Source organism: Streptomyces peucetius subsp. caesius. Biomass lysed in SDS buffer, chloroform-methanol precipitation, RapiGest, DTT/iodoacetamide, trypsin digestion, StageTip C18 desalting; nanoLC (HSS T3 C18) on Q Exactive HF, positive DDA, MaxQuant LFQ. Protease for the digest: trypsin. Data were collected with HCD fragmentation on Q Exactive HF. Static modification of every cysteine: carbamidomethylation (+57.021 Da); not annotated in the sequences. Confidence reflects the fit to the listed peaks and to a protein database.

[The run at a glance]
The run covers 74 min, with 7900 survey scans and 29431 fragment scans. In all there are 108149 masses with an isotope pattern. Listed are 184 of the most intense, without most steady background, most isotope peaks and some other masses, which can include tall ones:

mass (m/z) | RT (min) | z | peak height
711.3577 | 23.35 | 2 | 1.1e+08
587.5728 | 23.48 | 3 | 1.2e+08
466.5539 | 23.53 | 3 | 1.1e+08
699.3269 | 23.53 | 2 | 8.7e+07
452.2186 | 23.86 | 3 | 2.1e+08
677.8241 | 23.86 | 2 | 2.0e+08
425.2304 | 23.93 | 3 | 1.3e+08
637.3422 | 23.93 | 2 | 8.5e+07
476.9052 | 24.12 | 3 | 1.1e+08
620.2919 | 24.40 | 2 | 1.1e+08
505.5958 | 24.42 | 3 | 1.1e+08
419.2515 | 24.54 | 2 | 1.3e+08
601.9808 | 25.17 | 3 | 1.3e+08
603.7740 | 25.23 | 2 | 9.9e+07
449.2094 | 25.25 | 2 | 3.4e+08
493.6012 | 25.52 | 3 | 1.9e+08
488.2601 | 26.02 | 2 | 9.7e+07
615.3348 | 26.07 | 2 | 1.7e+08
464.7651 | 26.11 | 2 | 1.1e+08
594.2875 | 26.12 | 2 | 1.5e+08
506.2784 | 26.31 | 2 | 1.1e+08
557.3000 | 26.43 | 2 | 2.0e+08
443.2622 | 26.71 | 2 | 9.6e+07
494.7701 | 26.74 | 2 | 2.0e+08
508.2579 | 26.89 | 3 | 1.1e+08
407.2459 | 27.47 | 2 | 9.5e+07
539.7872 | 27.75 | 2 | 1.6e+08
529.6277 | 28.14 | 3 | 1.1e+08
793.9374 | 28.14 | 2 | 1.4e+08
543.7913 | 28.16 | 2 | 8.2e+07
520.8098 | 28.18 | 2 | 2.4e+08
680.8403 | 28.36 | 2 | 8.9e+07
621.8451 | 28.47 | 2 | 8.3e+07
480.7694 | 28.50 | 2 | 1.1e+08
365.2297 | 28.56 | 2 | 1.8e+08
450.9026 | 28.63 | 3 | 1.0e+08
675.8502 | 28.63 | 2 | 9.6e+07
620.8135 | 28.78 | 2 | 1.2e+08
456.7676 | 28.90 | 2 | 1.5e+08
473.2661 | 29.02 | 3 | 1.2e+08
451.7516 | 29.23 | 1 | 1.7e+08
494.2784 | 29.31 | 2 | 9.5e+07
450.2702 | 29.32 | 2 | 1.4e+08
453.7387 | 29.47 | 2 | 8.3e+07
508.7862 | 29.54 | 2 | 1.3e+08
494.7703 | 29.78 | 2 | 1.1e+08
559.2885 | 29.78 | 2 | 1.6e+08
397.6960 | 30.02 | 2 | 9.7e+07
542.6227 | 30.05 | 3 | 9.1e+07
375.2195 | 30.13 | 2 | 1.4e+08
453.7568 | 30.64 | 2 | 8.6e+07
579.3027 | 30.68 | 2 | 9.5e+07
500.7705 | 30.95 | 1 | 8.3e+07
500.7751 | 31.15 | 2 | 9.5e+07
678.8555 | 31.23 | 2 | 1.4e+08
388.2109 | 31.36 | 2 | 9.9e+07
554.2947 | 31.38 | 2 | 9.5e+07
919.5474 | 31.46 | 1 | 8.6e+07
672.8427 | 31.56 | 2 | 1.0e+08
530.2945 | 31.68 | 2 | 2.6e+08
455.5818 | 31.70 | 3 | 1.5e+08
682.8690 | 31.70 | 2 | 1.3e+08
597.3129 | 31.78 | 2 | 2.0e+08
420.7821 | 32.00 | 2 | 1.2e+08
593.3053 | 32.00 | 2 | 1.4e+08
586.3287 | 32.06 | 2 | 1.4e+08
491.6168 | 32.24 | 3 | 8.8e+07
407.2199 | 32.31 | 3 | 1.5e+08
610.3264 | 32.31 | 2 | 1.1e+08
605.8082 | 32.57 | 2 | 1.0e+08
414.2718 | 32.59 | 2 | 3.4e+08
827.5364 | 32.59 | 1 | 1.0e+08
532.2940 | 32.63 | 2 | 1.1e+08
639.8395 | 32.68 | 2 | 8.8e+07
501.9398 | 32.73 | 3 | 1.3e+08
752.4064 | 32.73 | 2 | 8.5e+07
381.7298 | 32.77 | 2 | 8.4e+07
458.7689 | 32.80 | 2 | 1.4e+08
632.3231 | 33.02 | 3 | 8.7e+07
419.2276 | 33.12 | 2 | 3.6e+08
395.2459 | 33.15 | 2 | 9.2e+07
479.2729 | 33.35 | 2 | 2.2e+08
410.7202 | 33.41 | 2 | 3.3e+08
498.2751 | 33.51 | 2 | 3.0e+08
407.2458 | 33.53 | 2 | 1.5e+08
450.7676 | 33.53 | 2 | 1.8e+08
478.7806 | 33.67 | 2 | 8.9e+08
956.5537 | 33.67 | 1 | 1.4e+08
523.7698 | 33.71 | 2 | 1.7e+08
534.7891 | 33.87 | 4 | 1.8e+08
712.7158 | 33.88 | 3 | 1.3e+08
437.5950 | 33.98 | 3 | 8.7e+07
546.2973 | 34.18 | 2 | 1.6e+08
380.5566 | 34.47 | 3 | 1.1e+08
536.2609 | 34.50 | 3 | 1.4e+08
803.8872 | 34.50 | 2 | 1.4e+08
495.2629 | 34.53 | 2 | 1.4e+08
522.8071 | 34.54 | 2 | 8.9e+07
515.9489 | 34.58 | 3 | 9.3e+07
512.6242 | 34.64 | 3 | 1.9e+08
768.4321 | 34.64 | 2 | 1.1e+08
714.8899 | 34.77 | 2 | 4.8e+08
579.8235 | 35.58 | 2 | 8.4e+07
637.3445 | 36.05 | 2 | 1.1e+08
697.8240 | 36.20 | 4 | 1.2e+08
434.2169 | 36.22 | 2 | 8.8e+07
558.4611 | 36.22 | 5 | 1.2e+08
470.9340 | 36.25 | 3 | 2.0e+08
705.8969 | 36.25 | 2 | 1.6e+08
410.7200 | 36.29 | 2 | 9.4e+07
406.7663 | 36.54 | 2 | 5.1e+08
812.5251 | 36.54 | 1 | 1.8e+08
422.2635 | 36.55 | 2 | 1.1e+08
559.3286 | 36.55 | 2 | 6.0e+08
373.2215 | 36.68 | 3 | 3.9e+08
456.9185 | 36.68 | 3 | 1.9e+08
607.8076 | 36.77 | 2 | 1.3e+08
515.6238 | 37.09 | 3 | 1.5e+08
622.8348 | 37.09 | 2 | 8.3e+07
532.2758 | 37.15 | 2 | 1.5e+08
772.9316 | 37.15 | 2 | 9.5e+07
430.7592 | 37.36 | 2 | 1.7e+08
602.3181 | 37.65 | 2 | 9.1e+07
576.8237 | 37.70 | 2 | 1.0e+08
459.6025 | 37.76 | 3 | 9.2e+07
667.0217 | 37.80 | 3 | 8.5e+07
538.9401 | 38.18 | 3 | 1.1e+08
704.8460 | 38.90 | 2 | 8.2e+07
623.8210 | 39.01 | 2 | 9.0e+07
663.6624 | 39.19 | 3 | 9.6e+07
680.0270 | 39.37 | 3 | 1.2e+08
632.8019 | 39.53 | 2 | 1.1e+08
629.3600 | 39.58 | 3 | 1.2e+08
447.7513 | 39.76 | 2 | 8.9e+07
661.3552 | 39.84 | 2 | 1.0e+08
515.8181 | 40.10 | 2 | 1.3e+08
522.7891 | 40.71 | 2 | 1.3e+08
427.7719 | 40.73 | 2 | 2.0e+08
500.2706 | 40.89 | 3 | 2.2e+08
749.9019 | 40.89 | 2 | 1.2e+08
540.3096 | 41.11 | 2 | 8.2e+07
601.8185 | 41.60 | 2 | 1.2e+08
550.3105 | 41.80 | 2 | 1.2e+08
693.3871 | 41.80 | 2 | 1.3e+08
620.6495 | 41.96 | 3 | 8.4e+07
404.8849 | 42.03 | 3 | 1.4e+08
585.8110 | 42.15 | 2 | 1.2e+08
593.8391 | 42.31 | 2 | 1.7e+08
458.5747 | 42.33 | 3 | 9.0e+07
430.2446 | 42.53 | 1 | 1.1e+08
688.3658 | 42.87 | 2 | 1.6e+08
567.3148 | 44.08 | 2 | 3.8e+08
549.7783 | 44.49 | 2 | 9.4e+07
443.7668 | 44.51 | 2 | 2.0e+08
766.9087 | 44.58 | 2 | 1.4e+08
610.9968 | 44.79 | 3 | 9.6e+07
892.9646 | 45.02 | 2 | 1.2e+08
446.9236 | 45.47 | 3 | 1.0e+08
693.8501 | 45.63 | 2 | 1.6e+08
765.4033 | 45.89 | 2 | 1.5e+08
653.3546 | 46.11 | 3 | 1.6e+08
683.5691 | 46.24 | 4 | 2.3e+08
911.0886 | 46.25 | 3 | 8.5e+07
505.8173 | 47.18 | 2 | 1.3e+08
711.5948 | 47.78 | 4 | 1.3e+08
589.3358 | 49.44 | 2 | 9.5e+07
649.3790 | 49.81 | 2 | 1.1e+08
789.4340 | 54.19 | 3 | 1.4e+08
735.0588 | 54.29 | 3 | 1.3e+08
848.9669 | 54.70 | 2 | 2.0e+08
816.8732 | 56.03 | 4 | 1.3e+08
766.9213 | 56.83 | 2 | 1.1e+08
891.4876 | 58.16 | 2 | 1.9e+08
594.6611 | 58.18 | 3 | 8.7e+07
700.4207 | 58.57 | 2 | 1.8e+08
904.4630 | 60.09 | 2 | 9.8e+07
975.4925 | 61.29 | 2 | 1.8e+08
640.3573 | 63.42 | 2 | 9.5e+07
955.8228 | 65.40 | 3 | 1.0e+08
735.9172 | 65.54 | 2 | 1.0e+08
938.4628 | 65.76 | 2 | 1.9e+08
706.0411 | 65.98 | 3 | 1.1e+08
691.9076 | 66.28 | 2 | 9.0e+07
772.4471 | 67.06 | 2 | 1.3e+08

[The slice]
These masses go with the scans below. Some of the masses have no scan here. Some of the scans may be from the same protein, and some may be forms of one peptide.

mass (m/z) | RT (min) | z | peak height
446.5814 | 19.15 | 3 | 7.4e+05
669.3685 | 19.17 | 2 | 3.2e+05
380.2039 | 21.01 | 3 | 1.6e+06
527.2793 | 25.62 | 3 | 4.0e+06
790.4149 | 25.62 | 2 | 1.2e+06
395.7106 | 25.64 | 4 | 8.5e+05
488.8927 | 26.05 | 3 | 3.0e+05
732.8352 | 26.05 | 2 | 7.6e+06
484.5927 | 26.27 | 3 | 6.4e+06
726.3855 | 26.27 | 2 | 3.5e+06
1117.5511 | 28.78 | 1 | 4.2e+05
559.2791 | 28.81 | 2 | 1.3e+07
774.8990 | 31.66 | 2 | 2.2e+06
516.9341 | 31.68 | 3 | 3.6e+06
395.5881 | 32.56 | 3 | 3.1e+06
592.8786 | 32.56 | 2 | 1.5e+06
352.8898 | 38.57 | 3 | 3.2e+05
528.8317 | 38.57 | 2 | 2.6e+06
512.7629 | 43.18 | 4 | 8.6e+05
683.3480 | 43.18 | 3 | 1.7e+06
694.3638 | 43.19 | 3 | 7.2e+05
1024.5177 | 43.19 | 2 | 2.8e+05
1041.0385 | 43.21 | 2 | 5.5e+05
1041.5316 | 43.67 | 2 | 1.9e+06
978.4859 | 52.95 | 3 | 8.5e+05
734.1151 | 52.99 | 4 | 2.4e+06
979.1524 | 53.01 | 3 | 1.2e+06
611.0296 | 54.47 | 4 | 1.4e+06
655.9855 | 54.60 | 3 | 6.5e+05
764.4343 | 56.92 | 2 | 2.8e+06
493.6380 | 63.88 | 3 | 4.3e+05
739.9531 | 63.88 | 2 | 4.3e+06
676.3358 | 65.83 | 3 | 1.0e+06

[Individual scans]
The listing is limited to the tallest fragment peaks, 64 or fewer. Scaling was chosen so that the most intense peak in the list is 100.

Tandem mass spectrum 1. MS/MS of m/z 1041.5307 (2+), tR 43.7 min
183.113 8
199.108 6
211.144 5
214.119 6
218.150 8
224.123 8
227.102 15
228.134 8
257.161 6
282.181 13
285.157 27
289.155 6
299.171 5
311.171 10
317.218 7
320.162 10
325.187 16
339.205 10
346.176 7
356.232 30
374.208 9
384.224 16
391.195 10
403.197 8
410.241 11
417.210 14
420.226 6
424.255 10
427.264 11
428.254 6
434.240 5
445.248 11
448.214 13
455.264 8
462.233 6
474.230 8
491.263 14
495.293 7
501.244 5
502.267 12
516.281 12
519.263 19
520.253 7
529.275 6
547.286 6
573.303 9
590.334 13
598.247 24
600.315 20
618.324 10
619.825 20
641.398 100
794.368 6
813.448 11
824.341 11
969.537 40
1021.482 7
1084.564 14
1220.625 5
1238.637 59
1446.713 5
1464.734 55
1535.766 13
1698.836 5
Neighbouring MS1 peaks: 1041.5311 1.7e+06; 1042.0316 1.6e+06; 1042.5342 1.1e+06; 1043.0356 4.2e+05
Possible identities:
1) AGVGVYAPEPGN(+0.98)GVGDPVQVAK (prob. 99%)
Source protein: Signal recognition particle protein (ffh, A0ABY6IG31)
Assignments:
* 641.398 = y6
* 1238.637 = y13
* 1464.734 = y15
* 969.537 = y10
* 356.232 = a5
* 285.157 = b4
* 600.315 = b7-H2O
* 619.825 = y13^2
* 325.187 = int(PVQ)
* 384.224 = b5
* 227.102 = int(PE)
* 1084.564 = y11
* 1535.766 = y16
* 590.334 = a7
* 427.264 = y4-H2O
* 813.448 = y8
* 391.195 = int(GVYA)
* 320.162 = int(GVY)
* 424.255 = int(PVQV)
* 618.324 = b7
* 228.134 = b3
* 218.150 = y2
* 317.218 = y3
* 495.293 = int(PVQVA)
* 257.161 = a4
* 547.286 = b6
* 529.275 = b6-H2O
* 199.108 = int(PE-CO)
* 428.254 = y4-NH3
* 214.119 = int(GVG)
* 299.171 = int(QVA)
* 1698.836 = y17
* 1446.713 = y15-H2O
* 1220.625 = y13-H2O

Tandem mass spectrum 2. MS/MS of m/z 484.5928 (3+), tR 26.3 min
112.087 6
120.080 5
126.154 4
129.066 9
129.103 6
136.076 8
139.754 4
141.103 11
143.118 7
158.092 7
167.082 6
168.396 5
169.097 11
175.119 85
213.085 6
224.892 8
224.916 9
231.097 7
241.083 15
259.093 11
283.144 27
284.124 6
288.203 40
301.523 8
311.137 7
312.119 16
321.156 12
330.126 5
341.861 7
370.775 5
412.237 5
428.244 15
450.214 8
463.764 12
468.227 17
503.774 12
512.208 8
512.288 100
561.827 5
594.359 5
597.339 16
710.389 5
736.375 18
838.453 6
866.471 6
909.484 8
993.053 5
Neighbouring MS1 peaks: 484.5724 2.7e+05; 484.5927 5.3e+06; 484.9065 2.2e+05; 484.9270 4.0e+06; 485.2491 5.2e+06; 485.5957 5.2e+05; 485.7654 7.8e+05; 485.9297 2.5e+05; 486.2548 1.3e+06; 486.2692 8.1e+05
Possible identities:
1) EEAVPAGAGRPEIR (prob. 99%)
Source protein: Protein translocase subunit SecA (secA, A0ABY6I8V9)
Assignments:
* 512.288 = y10^2
* 175.119 = y1
* 288.203 = y2
* 597.339 = y12^2
* 312.119 = b3-H2O
* 241.083 = b2-H2O
* 428.244 = y8^2
* 463.764 = y9^2
* 503.774 = y10-NH3^2
* 259.093 = b2
* 141.103 = int(PA-CO)
* 169.097 = int(PA)
* 129.066 = int(AG)
* 909.484 = y9-NH3
* 158.092 = y1-NH3
* 231.097 = a2
* 112.087 = imm R-NH3
* 838.453 = y8-NH3
* 561.827 = y11^2
* 710.389 = y6-NH3
* 330.126 = b3

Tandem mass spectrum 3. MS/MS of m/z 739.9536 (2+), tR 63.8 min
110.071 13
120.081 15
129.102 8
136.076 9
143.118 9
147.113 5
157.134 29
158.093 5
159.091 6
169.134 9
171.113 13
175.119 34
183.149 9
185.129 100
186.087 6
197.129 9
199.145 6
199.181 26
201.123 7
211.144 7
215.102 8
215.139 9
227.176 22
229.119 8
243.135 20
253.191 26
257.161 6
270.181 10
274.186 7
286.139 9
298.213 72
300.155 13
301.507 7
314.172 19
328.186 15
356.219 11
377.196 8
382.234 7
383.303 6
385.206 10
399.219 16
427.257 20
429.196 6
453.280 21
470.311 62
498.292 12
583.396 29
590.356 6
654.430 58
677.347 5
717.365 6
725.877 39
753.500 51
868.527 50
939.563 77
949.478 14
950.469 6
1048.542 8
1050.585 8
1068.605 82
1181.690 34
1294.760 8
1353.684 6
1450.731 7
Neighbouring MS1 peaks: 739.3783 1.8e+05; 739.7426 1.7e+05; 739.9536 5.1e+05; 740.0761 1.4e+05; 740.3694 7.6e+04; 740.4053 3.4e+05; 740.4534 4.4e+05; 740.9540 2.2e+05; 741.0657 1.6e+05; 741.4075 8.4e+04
Possible identities:
1) IALLEADVALPVVR (prob. 99%)
Source protein: Signal recognition particle protein (ffh, A0ABY6IG31)
Assignments:
* 185.129 = b2
* 1068.605 = y10
* 939.563 = y9
* 298.213 = b3
* 470.311 = y4
* 654.430 = y6
* 753.500 = y7
* 868.527 = y8
* 175.119 = y1
* 1181.690 = y11
* 157.134 = a2
* 583.396 = y5
* 199.181 = int(LL-CO)
* 227.176 = int(LL)
* 453.280 = y4-NH3
* 427.257 = int(ALLE)
* 243.135 = int(LE)
* 314.172 = int(LEA)
* 171.113 = int(VA)
* 356.219 = int(LLE)
* 286.139 = int(ADV)
* 197.129 = int(PV)
* 215.139 = int(LE-CO)
* 143.118 = int(VA-CO)
* 183.149 = int(LP-CO)
* 169.134 = int(PV-CO)
* 215.102 = int(DV)
* 211.144 = int(LP)
* 274.186 = y2
* 257.161 = y2-NH3
* 429.196 = int(LEAD)
* 199.145 = int(VV)
* 158.093 = y1-NH3

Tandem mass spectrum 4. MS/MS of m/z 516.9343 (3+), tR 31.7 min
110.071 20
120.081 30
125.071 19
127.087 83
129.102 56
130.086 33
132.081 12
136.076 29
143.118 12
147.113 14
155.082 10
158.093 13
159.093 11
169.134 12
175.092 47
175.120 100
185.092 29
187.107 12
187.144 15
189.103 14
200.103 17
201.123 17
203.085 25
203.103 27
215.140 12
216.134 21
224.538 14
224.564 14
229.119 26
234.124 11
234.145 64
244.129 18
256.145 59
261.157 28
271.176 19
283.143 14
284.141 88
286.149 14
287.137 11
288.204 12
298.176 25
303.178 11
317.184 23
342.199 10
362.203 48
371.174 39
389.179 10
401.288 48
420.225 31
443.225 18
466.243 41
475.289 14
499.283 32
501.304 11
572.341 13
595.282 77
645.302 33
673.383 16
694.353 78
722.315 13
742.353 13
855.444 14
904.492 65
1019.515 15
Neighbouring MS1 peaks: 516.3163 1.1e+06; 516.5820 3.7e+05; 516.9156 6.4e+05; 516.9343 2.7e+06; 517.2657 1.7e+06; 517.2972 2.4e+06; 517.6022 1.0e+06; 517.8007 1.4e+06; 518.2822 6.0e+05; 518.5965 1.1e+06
Possible identities:
1) AMAQKDPLVEYQR (prob. 99%)
Source protein: Protein translocase subunit SecA (secA, A0ABY6I8V9)
Assignments:
* 175.120 = y1
* 694.353 = y5
* 595.282 = y4
* 904.492 = y7
* 175.092 = a2
* 466.243 = y3
* 645.302 = b6
* 136.076 = imm Y
* 203.085 = b2
* 443.225 = int(AQKD)
* 1019.515 = y8
* 855.444 = b8
* 286.149 = y2-NH3
* 742.353 = b7
* 158.093 = y1-NH3
* 303.178 = y2

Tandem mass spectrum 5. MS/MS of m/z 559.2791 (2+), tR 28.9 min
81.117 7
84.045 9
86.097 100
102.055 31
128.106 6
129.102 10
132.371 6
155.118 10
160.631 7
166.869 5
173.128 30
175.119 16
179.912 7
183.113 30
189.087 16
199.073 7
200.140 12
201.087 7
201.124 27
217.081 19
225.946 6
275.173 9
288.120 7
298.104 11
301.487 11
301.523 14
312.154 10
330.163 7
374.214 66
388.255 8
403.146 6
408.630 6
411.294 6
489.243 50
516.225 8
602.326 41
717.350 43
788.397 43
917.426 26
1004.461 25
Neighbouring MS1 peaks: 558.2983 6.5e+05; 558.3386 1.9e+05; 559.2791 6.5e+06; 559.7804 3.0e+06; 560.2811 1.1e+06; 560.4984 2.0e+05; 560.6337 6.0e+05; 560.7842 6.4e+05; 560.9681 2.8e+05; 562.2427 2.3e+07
Possible identities:
1) LSEADIDGAAR (prob. 99%)
Source protein: Signal recognition particle protein (ffh, A0ABY6IG31)
Assignments:
* 86.097 = imm L/I
* 374.214 = y4
* 489.243 = y5
* 788.397 = y8
* 717.350 = y7
* 602.326 = y6
* 102.055 = imm E
* 173.128 = a2
* 183.113 = b2-H2O
* 201.124 = b2
* 917.426 = y9
* 1004.461 = y10
* 217.081 = int(SE)
* 175.119 = y1
* 189.087 = int(SE-CO)
* 312.154 = b3-H2O
* 84.045 = imm E-H2O
* 516.225 = b5
* 199.073 = int(SE-H2O)
* 201.087 = int(EA)
* 288.120 = int(SEA)
* 330.163 = b3
* 403.146 = int(SEAD)

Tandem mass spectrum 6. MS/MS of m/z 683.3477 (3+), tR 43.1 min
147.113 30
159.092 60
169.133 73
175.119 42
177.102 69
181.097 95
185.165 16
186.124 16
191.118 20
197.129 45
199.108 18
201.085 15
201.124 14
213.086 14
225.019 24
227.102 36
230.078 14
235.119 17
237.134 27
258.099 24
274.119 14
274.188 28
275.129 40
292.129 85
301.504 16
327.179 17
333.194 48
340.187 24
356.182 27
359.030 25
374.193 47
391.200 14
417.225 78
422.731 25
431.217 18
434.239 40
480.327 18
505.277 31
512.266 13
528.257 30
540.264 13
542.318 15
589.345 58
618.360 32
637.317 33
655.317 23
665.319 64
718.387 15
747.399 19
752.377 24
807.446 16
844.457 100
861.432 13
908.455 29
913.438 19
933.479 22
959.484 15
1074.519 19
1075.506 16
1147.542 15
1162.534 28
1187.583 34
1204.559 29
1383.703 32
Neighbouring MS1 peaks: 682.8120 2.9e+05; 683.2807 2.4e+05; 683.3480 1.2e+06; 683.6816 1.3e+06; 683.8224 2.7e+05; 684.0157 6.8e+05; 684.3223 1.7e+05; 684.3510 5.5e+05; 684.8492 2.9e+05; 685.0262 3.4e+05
Possible identities:
1) YQVHHPVLDDPELATWK (prob. 99%)
Assignments:
* 844.457 = y7
* 292.129 = b2
* 665.319 = b5
* 159.092 = imm W
* 333.194 = y2
* 374.193 = int(VHH)
* 434.239 = y3
* 1187.583 = y10
* 637.317 = a5
* 618.360 = y5
* 1383.703 = y12
* 505.277 = y4
* 528.257 = b4
* 147.113 = y1
* 1204.559 = b10
* 422.731 = y7^2
* 340.187 = int(PEL)
* 752.377 = y13-NH3^2
* 747.399 = y6
* 1074.519 = y9
* 431.217 = b7^2
* 959.484 = y8
* 391.200 = b3
* 274.119 = b2-H2O
* 540.264 = int(PVLDD)
* 861.432 = b7

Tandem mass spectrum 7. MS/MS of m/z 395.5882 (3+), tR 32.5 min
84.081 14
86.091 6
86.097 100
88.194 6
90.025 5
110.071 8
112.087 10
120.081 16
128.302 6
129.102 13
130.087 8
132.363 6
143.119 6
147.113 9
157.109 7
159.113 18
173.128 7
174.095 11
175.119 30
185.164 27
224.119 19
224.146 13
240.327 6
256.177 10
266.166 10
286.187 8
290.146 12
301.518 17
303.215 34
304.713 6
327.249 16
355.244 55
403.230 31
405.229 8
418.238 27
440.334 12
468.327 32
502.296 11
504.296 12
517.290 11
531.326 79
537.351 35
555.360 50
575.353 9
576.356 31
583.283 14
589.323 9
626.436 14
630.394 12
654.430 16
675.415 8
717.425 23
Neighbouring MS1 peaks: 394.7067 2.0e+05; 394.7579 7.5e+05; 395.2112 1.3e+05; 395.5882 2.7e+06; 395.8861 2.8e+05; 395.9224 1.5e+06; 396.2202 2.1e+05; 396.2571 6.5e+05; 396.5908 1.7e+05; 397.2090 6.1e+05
Possible identities:
1) RVVLSVLDRK (prob. 99%)
Source protein: Protein translocase subunit SecA (secA, A0ABY6I8V9)
Assignments:
* 86.097 = imm L/I
* 531.326 = y4
* 355.244 = b3
* 555.360 = b5
* 537.351 = b5-H2O
* 303.215 = y2
* 468.327 = b4
* 418.238 = y3
* 717.425 = y6
* 654.430 = b6
* 120.081 = b2-NH3^2
* 327.249 = a3
* 626.436 = a6
* 84.081 = imm K-NH3
* 129.102 = y1-H2O
* 630.394 = y5
* 440.334 = a4
* 112.087 = imm R-NH3
* 266.166 = y4^2
* 256.177 = b2
* 147.113 = y1
* 130.087 = y1-NH3
* 286.187 = y2-NH3

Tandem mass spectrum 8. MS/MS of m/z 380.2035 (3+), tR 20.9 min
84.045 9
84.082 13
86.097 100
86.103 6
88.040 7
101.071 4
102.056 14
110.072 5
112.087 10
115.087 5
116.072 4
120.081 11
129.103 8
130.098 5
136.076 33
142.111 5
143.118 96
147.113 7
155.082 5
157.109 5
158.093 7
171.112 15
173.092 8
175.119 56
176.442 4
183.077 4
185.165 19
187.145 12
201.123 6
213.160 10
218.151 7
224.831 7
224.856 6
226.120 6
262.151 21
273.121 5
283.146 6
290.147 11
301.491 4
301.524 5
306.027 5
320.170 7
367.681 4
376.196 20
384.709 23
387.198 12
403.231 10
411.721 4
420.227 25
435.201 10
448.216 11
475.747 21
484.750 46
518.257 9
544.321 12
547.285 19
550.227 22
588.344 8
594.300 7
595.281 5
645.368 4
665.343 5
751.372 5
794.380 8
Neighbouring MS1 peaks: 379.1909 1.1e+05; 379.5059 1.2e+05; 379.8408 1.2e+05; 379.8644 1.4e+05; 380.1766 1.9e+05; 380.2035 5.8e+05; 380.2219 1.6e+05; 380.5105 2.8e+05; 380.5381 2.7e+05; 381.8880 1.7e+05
Possible identities:
1) GLEAPQRPDR (prob. 99%)
Source protein: Protein translocase subunit SecA (secA, A0ABY6I8V9)
Assignments:
* 86.097 = imm L/I
* 143.118 = a2
* 175.119 = y1
* 484.750 = y8^2
* 420.227 = y7^2
* 384.709 = y6^2
* 475.747 = y8-H2O^2
* 376.196 = y6-NH3^2
* 171.112 = b2
* 102.056 = imm E
* 387.198 = y3
* 290.147 = y2
* 112.087 = imm R-NH3
* 84.045 = imm E-H2O
* 88.040 = imm D
* 158.093 = y1-NH3
* 594.300 = int(PQRPD)
* 226.120 = int(PQ)
* 157.109 = y1-H2O
* 273.121 = y2-NH3
* 101.071 = imm Q

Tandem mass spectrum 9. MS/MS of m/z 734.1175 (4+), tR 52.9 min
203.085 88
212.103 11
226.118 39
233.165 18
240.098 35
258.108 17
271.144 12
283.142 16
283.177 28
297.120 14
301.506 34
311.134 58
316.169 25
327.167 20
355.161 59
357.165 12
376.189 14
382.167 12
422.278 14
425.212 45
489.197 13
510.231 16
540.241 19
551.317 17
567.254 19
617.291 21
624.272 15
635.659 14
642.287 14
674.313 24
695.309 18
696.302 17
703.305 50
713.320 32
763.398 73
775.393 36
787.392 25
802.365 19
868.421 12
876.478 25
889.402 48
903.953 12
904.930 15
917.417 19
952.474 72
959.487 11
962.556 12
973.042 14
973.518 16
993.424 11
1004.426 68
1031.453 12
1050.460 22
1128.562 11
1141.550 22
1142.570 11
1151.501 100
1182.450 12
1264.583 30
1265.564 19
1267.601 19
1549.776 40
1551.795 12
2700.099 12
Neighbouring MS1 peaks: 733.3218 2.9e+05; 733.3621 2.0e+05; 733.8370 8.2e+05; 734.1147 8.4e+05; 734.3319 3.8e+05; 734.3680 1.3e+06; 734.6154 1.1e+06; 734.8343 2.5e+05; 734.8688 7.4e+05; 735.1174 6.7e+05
Possible identities:
1) EQAAQGGAFGLPAGEPGKDFELPDEFKK (prob. 90%)
Source protein: Signal recognition particle protein (ffh, A0ABY6IG31)
Assignments:
* 763.398 = y6
* 952.474 = y17^2
* 355.161 = int(PAGE)
* 311.134 = b3-H2O
* 1549.776 = y13
* 226.118 = int(PAG)
* 775.393 = y13^2
* 240.098 = b2-H2O
* 713.320 = b8
* 283.177 = int(PGK)
* 876.478 = y7
* 674.313 = int(PGKDFE)
* 617.291 = int(PDEFK)
* 567.254 = b6-H2O
* 1267.601 = y10
* 917.417 = b10
* 695.309 = b8-H2O
* 258.108 = b2
* 551.317 = y4
* 696.302 = b8-NH3
* 510.231 = b5-H2O
* 624.272 = b7-H2O
* 422.278 = y3
* 642.287 = b7
* 489.197 = int(PDEF)
* 868.421 = y15^2
* 382.167 = b4-H2O
* 903.953 = y16^2
Likely co-fragmented peptide: AMIFDSVYDSYR [z=2] - b2 203.085, b3 316.169, y3 425.212, y4 540.241, y5 703.305, y7 889.402, y8 1004.426, y9 1151.501, y10 1264.583

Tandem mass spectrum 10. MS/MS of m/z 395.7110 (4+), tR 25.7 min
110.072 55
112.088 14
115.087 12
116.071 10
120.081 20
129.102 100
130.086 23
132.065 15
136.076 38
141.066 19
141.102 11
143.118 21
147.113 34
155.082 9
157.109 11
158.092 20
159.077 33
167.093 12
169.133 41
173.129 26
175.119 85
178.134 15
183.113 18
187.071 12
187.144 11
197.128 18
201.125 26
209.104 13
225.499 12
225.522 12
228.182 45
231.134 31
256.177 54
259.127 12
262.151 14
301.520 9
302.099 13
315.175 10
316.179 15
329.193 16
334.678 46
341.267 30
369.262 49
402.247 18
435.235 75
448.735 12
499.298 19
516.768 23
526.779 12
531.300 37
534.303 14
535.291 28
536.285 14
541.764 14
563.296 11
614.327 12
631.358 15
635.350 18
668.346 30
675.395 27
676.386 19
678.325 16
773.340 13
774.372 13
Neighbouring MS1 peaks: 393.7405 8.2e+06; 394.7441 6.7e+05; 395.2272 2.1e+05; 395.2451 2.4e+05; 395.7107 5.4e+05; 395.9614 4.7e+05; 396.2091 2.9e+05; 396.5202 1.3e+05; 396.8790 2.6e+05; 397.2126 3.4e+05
Possible identities:
1) RVLEGEDLHEQVR (prob. 99%)
Source protein: Protein translocase subunit SecA (secA, A0ABY6I8V9)
Assignments:
* 175.119 = y1
* 110.072 = imm H
* 256.177 = b2
* 369.262 = b3
* 334.678 = y5^2
* 228.182 = a2
* 668.346 = y5
* 341.267 = a3
* 120.081 = b2-NH3^2
* 158.092 = y1-NH3
* 402.247 = y3
* 541.764 = y9^2
* 112.088 = imm R-NH3
* 302.099 = int(GED)
* 448.735 = y7^2
* 157.109 = y1-H2O

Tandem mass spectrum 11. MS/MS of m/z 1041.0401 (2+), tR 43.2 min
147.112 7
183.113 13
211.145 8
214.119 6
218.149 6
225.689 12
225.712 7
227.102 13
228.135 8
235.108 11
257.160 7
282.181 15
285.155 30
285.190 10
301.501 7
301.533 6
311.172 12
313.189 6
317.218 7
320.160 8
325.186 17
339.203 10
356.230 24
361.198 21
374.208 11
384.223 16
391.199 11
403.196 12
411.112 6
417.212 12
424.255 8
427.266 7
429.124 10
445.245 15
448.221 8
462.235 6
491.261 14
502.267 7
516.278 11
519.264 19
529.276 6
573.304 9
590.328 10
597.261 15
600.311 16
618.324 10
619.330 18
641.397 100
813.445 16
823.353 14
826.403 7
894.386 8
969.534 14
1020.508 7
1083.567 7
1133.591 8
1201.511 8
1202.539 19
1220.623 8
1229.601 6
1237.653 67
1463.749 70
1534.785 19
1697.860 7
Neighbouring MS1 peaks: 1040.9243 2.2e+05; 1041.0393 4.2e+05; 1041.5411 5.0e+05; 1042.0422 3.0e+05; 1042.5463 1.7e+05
Against scan 1, this peptide measures about 0.98 Da lighter. Recurring here: scan 1's b4, b5, b7, y2, y3, y6, y8 and y10. Moved by the same mass, divided by the ion's charge: that scan's y13 to 1237.653, y13^2 to 619.330, y15 to 1463.749, y16 to 1534.785, y17 to 1697.860.
Possible identities:
1) AGVGVYAPEPGNGVGDPVQVAK (prob. 99%)
Source protein: Signal recognition particle protein (ffh, A0ABY6IG31)
Assignments:
* 641.397 = y6
* 1463.749 = y15
* 1237.653 = y13
* 285.155 = b4
* 356.230 = a5
* 1534.785 = y16
* 619.330 = y13^2
* 325.186 = int(PVQ)
* 600.311 = b7-H2O
* 384.223 = b5
* 813.445 = y8
* 969.534 = y10
* 227.102 = int(PE)
* 235.108 = int(YA)
* 391.199 = int(GVYA)
* 618.324 = b7
* 590.328 = a7
* 424.255 = int(PVQV)
* 320.160 = int(GVY)
* 228.135 = b3
* 1220.623 = y13-NH3
* 1697.860 = y17
* 257.160 = a4
* 317.218 = y3
* 826.403 = b9-H2O
* 427.266 = y4-H2O
* 147.112 = y1
* 313.189 = int(GVGV)
* 529.276 = b6-H2O
* 218.149 = y2
* 214.119 = int(GVG)

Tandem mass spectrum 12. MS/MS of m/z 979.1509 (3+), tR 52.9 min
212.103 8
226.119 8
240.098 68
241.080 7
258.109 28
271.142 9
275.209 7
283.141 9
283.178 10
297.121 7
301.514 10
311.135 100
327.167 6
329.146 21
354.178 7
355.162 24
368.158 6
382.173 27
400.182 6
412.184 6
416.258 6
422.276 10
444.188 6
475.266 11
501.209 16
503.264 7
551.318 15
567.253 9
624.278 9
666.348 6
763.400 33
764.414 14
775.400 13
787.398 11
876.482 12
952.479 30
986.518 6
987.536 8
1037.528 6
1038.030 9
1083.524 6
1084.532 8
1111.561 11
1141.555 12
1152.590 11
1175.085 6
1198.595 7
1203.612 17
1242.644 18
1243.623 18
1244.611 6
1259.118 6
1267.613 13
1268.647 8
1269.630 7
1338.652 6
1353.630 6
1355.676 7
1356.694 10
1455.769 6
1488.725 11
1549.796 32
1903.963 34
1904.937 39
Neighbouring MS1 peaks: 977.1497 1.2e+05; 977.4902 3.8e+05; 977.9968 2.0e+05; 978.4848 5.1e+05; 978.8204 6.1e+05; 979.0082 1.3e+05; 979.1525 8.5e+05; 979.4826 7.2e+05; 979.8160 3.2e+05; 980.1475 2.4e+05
Possible identities:
1) EQAAQGGAFGLPAGEPGKDFELPDEFKK picked at isotope +2 (prob. 99%)
Source protein: Signal recognition particle protein (ffh, A0ABY6IG31)
Assignments:
* 311.135 = b3-H2O
* 240.098 = b2-H2O
* 1903.963 = y17
* 763.400 = y6
* 1549.796 = y13
* 952.479 = y17^2
* 258.109 = b2
* 382.173 = b4-H2O
* 355.162 = int(PAGE)
* 329.146 = b3
* 1203.612 = y23^2
* 551.318 = y4
* 775.400 = y13^2
* 1267.613 = y10
* 876.482 = y7
* 1152.590 = y9
* 422.276 = y3
* 283.178 = int(PGK)
* 567.253 = b6-H2O
* 271.142 = int(QAA)
* 1038.030 = y19^2 iso1
* 624.278 = b7-H2O
* 226.119 = int(PAG)
* 241.080 = b2-NH3
* 275.209 = y2
* 503.264 = y8^2
* 1198.595 = b13
* 400.182 = b4
* 1175.085 = y22^2
* 1259.118 = y24-NH3^2
* 666.348 = y5
* 1338.652 = y26^2
* 1037.528 = y19^2

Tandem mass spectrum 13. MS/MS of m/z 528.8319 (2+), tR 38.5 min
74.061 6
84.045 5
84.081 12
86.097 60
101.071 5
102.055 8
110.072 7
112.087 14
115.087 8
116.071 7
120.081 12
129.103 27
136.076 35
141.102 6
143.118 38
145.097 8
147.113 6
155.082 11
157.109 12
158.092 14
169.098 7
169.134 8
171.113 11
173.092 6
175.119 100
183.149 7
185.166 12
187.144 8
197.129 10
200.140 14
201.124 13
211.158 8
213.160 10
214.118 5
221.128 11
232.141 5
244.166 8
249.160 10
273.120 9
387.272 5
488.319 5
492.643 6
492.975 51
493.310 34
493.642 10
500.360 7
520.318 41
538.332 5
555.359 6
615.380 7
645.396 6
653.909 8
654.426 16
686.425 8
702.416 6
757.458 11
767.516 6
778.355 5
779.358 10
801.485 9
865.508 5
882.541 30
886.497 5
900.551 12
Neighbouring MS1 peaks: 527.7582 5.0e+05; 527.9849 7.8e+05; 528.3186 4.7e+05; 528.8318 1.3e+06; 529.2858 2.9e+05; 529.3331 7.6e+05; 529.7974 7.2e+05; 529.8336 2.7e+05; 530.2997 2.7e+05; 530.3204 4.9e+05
Relative to scan 7, the neutral mass is about 128.09 Da lighter. Recurring here: that scan's b5 and b6. Shifted by that mass: that scan's y2 to 175.119 (y1 here).
Possible identities:
1) RVVLSVLDR (prob. 99%)
Source protein: Protein translocase subunit SecA (secA, A0ABY6I8V9)
Assignments:
* 175.119 = y1
* 86.097 = imm L/I
* 520.318 = precursor-NH3^2
* 882.541 = b8
* 654.426 = b6
* 112.087 = imm R-NH3
* 158.092 = y1-NH3
* 157.109 = y1-H2O
* 900.551 = y8
* 801.485 = y7
* 273.120 = y2-NH3
* 702.416 = y6
* 767.516 = b7
* 555.359 = b5
* 865.508 = b8-NH3
* 538.332 = b5-NH3

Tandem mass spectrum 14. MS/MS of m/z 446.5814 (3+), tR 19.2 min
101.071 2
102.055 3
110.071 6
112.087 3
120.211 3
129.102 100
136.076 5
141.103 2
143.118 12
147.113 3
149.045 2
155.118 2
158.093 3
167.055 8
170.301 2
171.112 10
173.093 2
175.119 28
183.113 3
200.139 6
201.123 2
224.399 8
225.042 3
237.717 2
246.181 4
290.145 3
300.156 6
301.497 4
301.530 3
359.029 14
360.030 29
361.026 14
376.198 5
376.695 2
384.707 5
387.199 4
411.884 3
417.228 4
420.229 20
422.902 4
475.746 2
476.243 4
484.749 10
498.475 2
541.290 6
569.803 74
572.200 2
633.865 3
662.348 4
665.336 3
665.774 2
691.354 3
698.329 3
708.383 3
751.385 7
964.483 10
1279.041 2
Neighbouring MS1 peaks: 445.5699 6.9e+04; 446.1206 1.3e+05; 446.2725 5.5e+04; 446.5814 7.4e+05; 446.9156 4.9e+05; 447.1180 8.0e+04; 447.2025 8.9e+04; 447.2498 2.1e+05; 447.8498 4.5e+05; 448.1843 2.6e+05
Against scan 8, this peptide measures about 199.13 Da heavier. The peaks in common include that scan's y1, y2, y3, y6^2, y7^2 and y8^2.
Possible identities:
1) AKGLEAPQRPDR (prob. 99%)
Source protein: Protein translocase subunit SecA (secA, A0ABY6I8V9)
Assignments:
* 569.803 = y10^2
* 175.119 = y1
* 420.229 = y7^2
* 484.749 = y8^2
* 751.385 = y6-NH3
* 200.139 = b2
* 541.290 = y9^2
* 300.156 = int(GLE)
* 376.198 = y6-NH3^2
* 384.707 = y6^2
* 387.199 = y3
* 422.902 = y11^3
* 476.243 = y8-NH3^2
* 102.055 = imm E
* 290.145 = y2
* 183.113 = b2-NH3
* 112.087 = imm R-NH3
* 158.093 = y1-NH3
* 101.071 = imm Q
* 475.746 = y8-H2O^2

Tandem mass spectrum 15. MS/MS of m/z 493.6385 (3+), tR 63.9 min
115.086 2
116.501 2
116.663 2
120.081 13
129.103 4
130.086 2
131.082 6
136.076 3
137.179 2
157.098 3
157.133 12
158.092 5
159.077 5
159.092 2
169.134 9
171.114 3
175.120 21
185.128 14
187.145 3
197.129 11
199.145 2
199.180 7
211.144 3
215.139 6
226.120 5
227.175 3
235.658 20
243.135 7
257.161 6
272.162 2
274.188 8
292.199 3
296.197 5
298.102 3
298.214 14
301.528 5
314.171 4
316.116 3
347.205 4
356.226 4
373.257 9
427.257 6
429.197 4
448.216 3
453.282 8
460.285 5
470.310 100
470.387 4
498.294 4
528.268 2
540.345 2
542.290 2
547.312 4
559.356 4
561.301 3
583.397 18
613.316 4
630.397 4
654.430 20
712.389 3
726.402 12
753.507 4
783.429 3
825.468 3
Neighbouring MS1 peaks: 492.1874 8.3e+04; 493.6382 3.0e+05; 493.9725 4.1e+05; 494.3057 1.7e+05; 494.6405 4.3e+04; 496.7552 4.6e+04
The same neutral mass as scan 3, in a different charge state and at about the same time. The peaks in common include scan 3's b2, b3, y1, y2, y4, y5, y6 and y7.
Possible identities:
1) IALLEADVALPVVR (prob. 99%)
Source protein: Signal recognition particle protein (ffh, A0ABY6IG31)
Assignments:
* 470.310 = y4
* 175.120 = y1
* 654.430 = y6
* 235.658 = y4^2
* 583.397 = y5
* 298.214 = b3
* 185.128 = b2
* 157.133 = a2
* 726.402 = b7
* 197.129 = int(PV)
* 373.257 = y3
* 169.134 = int(PV-CO)
* 274.188 = y2
* 453.282 = y4-NH3
* 243.135 = int(LE)
* 199.180 = int(LL-CO)
* 257.161 = y2-NH3
* 427.257 = int(ALLE)
* 215.139 = int(LE-CO)
* 296.197 = int(PVV)
* 158.092 = y1-NH3
* 314.171 = int(LEA)
* 753.507 = y7
* 429.197 = int(LEAD)
* 356.226 = y3-NH3
* 227.175 = int(LL)
* 825.468 = b8
* 171.114 = int(VA)
* 298.102 = int(EAD-H2O)
* 211.144 = int(LP)
* 316.116 = int(EAD)
* 292.199 = y5^2
* 540.345 = b5
* 199.145 = int(VV)

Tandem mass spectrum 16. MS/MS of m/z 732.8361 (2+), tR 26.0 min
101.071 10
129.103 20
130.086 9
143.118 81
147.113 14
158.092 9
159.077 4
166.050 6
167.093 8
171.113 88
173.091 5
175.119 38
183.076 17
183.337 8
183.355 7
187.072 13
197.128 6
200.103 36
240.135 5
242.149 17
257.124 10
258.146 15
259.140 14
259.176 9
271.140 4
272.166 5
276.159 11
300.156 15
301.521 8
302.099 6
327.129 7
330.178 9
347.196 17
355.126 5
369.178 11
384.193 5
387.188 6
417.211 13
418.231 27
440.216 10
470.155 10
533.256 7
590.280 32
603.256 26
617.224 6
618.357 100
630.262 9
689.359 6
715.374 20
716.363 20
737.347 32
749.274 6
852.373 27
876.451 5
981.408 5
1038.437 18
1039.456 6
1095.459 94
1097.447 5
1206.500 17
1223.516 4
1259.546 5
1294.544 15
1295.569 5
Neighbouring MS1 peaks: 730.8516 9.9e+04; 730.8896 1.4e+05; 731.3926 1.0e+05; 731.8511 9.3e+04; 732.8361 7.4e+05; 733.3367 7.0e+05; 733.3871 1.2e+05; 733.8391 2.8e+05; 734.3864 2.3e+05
Possible identities:
1) AVAQGGEDFGDAAEK (prob. 99%)
Assignments:
* 1095.459 = y11
* 171.113 = b2
* 143.118 = a2
* 200.103 = int(AQ)
* 590.280 = y6
* 737.347 = y7
* 418.231 = y4
* 852.373 = y8
* 603.256 = y12-H2O^2
* 129.103 = y1-H2O
* 1038.437 = y10
* 347.196 = y3
* 1206.500 = y12-NH3
* 242.149 = b3
* 1294.544 = y13
* 258.146 = y2-H2O
* 147.113 = y1
* 187.072 = int(GE)
* 369.178 = y7^2
* 276.159 = y2
* 257.124 = int(AQG)
* 101.071 = imm Q
* 130.086 = y1-NH3
* 533.256 = y5
* 302.099 = int(GED)
* 981.408 = y9
* 159.077 = int(GE-CO)
* 1223.516 = y12

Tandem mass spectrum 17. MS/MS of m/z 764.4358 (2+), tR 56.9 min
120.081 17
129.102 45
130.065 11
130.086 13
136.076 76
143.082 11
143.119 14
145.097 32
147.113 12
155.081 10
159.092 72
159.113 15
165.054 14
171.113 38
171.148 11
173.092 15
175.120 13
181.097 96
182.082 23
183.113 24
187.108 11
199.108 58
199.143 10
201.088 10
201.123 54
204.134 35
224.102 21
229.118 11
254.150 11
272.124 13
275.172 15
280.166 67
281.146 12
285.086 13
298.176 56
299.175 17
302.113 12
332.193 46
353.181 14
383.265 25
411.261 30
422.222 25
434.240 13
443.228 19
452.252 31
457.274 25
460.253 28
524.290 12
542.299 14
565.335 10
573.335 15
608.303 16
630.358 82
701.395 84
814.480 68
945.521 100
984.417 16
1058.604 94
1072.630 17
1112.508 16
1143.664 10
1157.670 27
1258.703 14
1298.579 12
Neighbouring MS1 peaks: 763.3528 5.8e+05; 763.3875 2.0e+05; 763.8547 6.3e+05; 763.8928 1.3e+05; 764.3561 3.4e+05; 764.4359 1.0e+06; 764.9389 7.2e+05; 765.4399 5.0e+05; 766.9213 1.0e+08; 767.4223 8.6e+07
Possible identities:
1) TAPTVIMLAGLQGAGK (prob. 99%)
Source protein: Signal recognition particle protein (ffh, A0ABY6IG31)
Assignments:
* 945.521 = y10
* 181.097 = int(PT-H2O)
* 1058.604 = y11
* 701.395 = y8
* 630.358 = y7
* 814.480 = y9
* 280.166 = int(PTV-H2O)
* 199.108 = int(PT)
* 298.176 = int(PTV)
* 201.123 = int(TV)
* 332.193 = y4
* 129.102 = y1-H2O
* 171.113 = int(GL)
* 204.134 = y2
* 145.097 = a2
* 452.252 = b5-H2O
* 411.261 = int(PTVI)
* 460.253 = y5
* 1157.670 = y12
* 183.113 = int(TV-H2O)
* 443.228 = y5-NH3
* 573.335 = y6
* 275.172 = y3
* 173.092 = b2
* 353.181 = b4-H2O
* 542.299 = int(PTVIM)
* 143.119 = int(GL-CO)
* 130.086 = y1-NH3
* 147.113 = y1
* 187.108 = y2-NH3
* 565.335 = b6-H2O
* 155.081 = b2-H2O

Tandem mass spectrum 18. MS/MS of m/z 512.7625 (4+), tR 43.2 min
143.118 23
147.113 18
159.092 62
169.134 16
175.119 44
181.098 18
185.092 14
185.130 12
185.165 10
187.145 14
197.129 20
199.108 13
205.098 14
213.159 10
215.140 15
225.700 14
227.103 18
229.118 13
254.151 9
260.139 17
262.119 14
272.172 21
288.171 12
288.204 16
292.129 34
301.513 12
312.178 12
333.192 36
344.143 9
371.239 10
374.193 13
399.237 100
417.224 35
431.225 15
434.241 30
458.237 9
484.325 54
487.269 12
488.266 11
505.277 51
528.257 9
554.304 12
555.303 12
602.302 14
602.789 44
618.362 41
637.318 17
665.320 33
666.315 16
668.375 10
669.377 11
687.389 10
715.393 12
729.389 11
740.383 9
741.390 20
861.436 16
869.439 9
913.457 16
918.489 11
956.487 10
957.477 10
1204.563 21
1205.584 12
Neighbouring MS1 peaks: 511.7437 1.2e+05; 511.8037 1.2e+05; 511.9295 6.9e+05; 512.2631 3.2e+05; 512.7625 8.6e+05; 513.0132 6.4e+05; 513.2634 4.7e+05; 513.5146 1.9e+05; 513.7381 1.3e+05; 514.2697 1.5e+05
The same neutral mass as scan 6, in a different charge state and at about the same time. Shared peaks include that scan's b7, b7^2, b10, y1, y2, y3, y4 and y5.
Possible identities:
1) YQVHHPVLDDPELATWK (prob. 99%)
Assignments:
* 159.092 = imm W
* 505.277 = y4
* 602.789 = b10^2
* 618.362 = y5
* 333.192 = y2
* 292.129 = b2
* 665.320 = b5
* 434.241 = y3
* 1204.563 = b10
* 147.113 = y1
* 637.318 = a5
* 861.436 = b7
* 431.225 = b7^2
* 374.193 = int(VHH)
* 487.269 = y4-H2O
* 729.389 = y6-H2O
* 344.143 = int(LDD)
* 528.257 = b4

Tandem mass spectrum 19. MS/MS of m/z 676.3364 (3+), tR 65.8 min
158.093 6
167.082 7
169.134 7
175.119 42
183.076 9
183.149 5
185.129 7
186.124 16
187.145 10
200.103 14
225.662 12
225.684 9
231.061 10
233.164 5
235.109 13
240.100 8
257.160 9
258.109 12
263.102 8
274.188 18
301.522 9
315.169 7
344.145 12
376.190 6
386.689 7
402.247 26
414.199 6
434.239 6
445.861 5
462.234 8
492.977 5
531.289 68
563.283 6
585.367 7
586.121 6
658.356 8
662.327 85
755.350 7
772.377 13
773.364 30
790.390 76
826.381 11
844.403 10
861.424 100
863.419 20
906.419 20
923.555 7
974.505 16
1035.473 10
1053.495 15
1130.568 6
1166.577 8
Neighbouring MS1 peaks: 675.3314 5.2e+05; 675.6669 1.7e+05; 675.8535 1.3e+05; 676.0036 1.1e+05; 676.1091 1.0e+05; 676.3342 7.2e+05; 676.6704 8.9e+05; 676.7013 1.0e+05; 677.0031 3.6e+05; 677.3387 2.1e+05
Possible identities:
1) GKEFTLDDFLAQMEQVR (prob. 99%)
Source protein: Signal recognition particle protein (ffh, A0ABY6IG31)
Assignments:
* 861.424 = y7
* 662.327 = y5
* 790.390 = y6
* 531.289 = y4
* 175.119 = y1
* 773.364 = y6-NH3
* 402.247 = y3
* 906.419 = b8
* 274.188 = y2
* 186.124 = b2
* 974.505 = y8
* 1053.495 = b9
* 200.103 = int(AQ)
* 235.109 = int(DF-CO)
* 772.377 = y6-H2O
* 344.145 = int(LDD)
* 258.109 = int(EQ)
* 1035.473 = b9-H2O
* 231.061 = int(DD)
* 844.403 = y7-NH3
* 257.160 = y2-NH3
* 1166.577 = b10
* 263.102 = int(DF)
* 462.234 = b4
* 658.356 = b6-H2O
* 240.100 = int(EQ-H2O)
* 386.689 = y6-H2O^2
* 185.129 = int(LA)
* 315.169 = b3
* 563.283 = b5
* 158.093 = y1-NH3
* 434.239 = a4

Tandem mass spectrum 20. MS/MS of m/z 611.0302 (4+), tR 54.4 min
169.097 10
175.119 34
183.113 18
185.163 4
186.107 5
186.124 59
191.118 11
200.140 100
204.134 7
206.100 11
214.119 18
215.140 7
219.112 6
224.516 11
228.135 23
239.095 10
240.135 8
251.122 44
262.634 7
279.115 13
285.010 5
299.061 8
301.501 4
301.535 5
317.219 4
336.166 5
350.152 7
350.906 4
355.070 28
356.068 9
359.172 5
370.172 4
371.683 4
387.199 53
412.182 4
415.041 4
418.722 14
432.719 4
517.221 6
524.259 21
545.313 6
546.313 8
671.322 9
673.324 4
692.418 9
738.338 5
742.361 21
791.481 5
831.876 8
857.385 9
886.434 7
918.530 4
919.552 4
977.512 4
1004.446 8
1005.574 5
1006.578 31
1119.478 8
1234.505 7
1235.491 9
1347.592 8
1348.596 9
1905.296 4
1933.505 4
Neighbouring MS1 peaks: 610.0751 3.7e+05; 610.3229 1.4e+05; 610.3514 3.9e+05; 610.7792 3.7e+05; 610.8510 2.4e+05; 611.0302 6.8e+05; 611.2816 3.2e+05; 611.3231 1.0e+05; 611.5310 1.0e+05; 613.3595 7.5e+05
Possible identities:
1) NVM(+15.99)FASNGEKLDDFDAFHPDR (prob. 99%)
Source protein: Signal recognition particle protein (ffh, A0ABY6IG31)
Assignments:
* 186.124 = a2
* 387.199 = y3
* 175.119 = y1
* 742.361 = y6
* 524.259 = y4
* 214.119 = b2
* 857.385 = y7
* 671.322 = y5
* 1348.596 = y11 iso1
* 1347.592 = y11
* 1119.478 = y9
* 1004.446 = y8
* 1234.505 = y10
* 262.634 = y4^2
* 336.166 = y5^2
* 738.338 = y12^2
* 412.182 = y10^3
* 370.172 = y3-NH3
* 371.683 = y6^2

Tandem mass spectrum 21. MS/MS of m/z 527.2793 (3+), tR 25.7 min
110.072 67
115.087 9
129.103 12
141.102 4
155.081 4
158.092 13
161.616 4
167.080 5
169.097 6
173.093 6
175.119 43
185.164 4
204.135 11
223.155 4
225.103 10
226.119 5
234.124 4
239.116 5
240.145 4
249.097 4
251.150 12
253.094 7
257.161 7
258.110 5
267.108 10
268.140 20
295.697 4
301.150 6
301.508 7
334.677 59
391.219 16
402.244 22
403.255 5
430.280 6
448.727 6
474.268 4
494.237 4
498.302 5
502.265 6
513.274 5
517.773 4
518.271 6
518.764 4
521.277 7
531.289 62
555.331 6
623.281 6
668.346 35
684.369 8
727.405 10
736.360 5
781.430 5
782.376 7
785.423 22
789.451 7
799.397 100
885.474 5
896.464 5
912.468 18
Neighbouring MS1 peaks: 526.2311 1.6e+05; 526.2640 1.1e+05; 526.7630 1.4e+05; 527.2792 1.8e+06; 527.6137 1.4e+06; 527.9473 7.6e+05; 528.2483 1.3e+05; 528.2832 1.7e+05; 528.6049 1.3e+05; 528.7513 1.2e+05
Same neutral mass as scan 10, at another charge and at about the same time. Shared peaks include that scan's y1, y3, y5, y5^2 and y7^2.
Possible identities:
1) RVLEGEDLHEQVR (prob. 99%)
Source protein: Protein translocase subunit SecA (secA, A0ABY6I8V9)
Assignments:
* 799.397 = b7
* 110.072 = imm H
* 531.289 = y4
* 334.677 = y5^2
* 175.119 = y1
* 668.346 = y5
* 402.244 = y3
* 912.468 = b8
* 391.219 = y6^2
* 158.092 = y1-NH3
* 251.150 = int(LH)
* 267.108 = int(HE)
* 684.369 = b6
* 782.376 = b7-NH3
* 521.277 = precursor-H2O^3
* 257.161 = y2-NH3
* 448.727 = y7^2
* 555.331 = b5
* 498.302 = b4
* 513.274 = y4-H2O
* 896.464 = y7
* 781.430 = y6
* 258.110 = int(EQ)
* 249.097 = int(HE-H2O)
* 223.155 = int(LH-CO)
* 494.237 = int(HEQV)

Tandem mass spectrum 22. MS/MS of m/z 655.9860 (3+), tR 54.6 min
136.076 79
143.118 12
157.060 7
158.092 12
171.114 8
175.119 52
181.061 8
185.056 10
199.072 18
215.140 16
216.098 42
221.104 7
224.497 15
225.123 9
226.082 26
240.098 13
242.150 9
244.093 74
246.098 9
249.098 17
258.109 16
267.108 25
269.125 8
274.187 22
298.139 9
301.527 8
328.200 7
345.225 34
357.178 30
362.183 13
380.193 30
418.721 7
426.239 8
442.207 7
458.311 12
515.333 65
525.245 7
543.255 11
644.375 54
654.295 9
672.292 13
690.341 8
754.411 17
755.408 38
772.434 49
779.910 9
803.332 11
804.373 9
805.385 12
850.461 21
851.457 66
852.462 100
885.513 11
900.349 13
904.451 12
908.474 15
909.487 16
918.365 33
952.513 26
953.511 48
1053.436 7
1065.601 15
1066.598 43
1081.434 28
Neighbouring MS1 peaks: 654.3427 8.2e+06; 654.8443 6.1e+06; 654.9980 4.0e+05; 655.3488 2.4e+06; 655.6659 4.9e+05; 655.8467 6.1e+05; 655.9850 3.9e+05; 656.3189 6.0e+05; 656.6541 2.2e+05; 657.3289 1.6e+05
Possible identities:
1) EHLYEMDYLQEGIGLR (prob. 99%)
Source protein: Protein translocase subunit SecA (secA, A0ABY6I8V9)
Assignments:
* 136.076 = imm Y
* 515.333 = y5
* 644.375 = y6
* 175.119 = y1
* 772.434 = y7
* 755.408 = y7-NH3
* 345.225 = y3
* 918.365 = b7
* 380.193 = b3
* 357.178 = int(EGIG)
* 1081.434 = b8
* 267.108 = b2
* 754.411 = y7-H2O
* 249.098 = b2-H2O
* 258.109 = int(QE)
* 240.098 = int(QE-H2O)
* 672.292 = b5
* 362.183 = b3-H2O
* 900.349 = b7-H2O
* 143.118 = int(GI-CO)
* 458.311 = y4
* 158.092 = y1-NH3
* 885.513 = y8
* 803.332 = b6
* 543.255 = b4
* 242.150 = int(LQ)
* 654.295 = b5-H2O
* 171.114 = int(GI)
* 1053.436 = a8
* 328.200 = y3-NH3
* 525.245 = b4-H2O

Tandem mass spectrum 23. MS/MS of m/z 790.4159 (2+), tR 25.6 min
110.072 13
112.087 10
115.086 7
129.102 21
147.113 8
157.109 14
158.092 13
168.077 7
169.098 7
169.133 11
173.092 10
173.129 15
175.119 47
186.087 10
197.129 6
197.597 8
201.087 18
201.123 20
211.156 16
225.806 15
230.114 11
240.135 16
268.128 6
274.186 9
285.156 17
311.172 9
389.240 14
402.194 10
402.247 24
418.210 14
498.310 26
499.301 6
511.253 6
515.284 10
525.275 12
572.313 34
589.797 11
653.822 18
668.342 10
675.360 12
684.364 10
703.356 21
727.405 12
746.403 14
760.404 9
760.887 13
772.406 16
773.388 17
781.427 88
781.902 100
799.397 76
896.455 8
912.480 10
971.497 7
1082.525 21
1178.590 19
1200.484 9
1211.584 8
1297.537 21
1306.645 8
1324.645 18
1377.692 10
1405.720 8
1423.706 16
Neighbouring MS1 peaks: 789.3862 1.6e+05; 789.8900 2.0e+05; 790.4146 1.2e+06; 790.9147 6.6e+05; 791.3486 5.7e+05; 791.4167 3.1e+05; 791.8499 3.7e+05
The same neutral mass as scan 21, at another charge and at about the same time. The peaks in common include scan 21's b6, b7, b8, y1, y3, y5, y6 and y7.
Possible identities:
1) RVLEGEDLHEQVR (prob. 99%)
Source protein: Protein translocase subunit SecA (secA, A0ABY6I8V9)
Assignments:
* 781.902 = precursor-NH3^2
* 781.427 = y6
* 799.397 = b7
* 175.119 = y1
* 498.310 = b4
* 402.247 = y3
* 1082.525 = y9
* 703.356 = b12^2
* 1178.590 = b10
* 653.822 = b11^2
* 1324.645 = y11
* 1423.706 = y12
* 157.109 = y1-H2O
* 158.092 = y1-NH3
* 110.072 = imm H
* 525.275 = b9^2
* 589.797 = b10^2
* 668.342 = y5
* 684.364 = b6
* 112.087 = imm R-NH3
* 912.480 = b8
* 274.186 = y2
* 1211.584 = y10
* 896.455 = y7
* 1306.645 = b11
* 1405.720 = b12

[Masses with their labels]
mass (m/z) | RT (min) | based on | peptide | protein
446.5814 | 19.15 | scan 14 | AKGLEAPQRPDR | secA
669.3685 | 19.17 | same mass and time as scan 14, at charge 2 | AKGLEAPQRPDR | secA
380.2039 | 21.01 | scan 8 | GLEAPQRPDR | secA
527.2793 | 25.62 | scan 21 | RVLEGEDLHEQVR | secA
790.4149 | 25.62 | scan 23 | RVLEGEDLHEQVR | secA
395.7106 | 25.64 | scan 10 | RVLEGEDLHEQVR | secA
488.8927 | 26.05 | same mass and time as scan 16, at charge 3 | AVAQGGEDFGDAAEK | -
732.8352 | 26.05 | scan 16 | AVAQGGEDFGDAAEK | -
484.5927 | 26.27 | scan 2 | EEAVPAGAGRPEIR | secA
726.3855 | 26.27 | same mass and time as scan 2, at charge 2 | EEAVPAGAGRPEIR | secA
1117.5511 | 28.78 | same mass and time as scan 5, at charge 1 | LSEADIDGAAR | ffh
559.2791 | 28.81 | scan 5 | LSEADIDGAAR | ffh
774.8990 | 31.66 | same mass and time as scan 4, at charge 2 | AMAQKDPLVEYQR | secA
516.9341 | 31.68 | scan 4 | AMAQKDPLVEYQR | secA
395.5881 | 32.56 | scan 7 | RVVLSVLDRK | secA
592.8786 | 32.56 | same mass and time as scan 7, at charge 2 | RVVLSVLDRK | secA
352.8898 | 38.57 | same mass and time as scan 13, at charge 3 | RVVLSVLDR | secA
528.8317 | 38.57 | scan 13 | RVVLSVLDR | secA
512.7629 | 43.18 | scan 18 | YQVHHPVLDDPELATWK | -
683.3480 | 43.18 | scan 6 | YQVHHPVLDDPELATWK | -
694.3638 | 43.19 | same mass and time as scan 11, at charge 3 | AGVGVYAPEPGNGVGDPVQVAK | ffh
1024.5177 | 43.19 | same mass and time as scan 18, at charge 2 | YQVHHPVLDDPELATWK | -
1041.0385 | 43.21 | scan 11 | AGVGVYAPEPGNGVGDPVQVAK | ffh
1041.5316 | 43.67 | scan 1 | AGVGVYAPEPGN(+0.98)GVGDPVQVAK | ffh
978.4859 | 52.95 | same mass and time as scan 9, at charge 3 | EQAAQGGAFGLPAGEPGKDFELPDEFKK | ffh
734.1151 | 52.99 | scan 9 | EQAAQGGAFGLPAGEPGKDFELPDEFKK | ffh
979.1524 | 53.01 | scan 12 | EQAAQGGAFGLPAGEPGKDFELPDEFKK picked at isotope +2 | ffh
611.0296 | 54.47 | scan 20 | NVM(+15.99)FASNGEKLDDFDAFHPDR | ffh
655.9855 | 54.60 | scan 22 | EHLYEMDYLQEGIGLR | secA
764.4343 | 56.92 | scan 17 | TAPTVIMLAGLQGAGK | ffh
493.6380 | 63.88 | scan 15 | IALLEADVALPVVR | ffh
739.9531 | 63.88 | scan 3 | IALLEADVALPVVR | ffh
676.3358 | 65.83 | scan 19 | GKEFTLDDFLAQMEQVR | ffh

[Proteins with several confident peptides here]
- Scans 1, 3, 5, 9, 11, 12, 15, 17, 19 and 20: 7 peptides of Signal recognition particle protein (ffh, A0ABY6IG31). These scans cover residues 22-32, 36-49, 98-113, 154-175, 271-291, 330-346 and 486-513 of its 516 residues.
- Scans 2, 4, 7, 8, 10, 13, 14, 21, 22 and 23: 8 peptides of Protein translocase subunit SecA (secA, A0ABY6I8V9). These scans cover residues 672-684, 774-783, 786-814 and 862-887 of its 938 residues.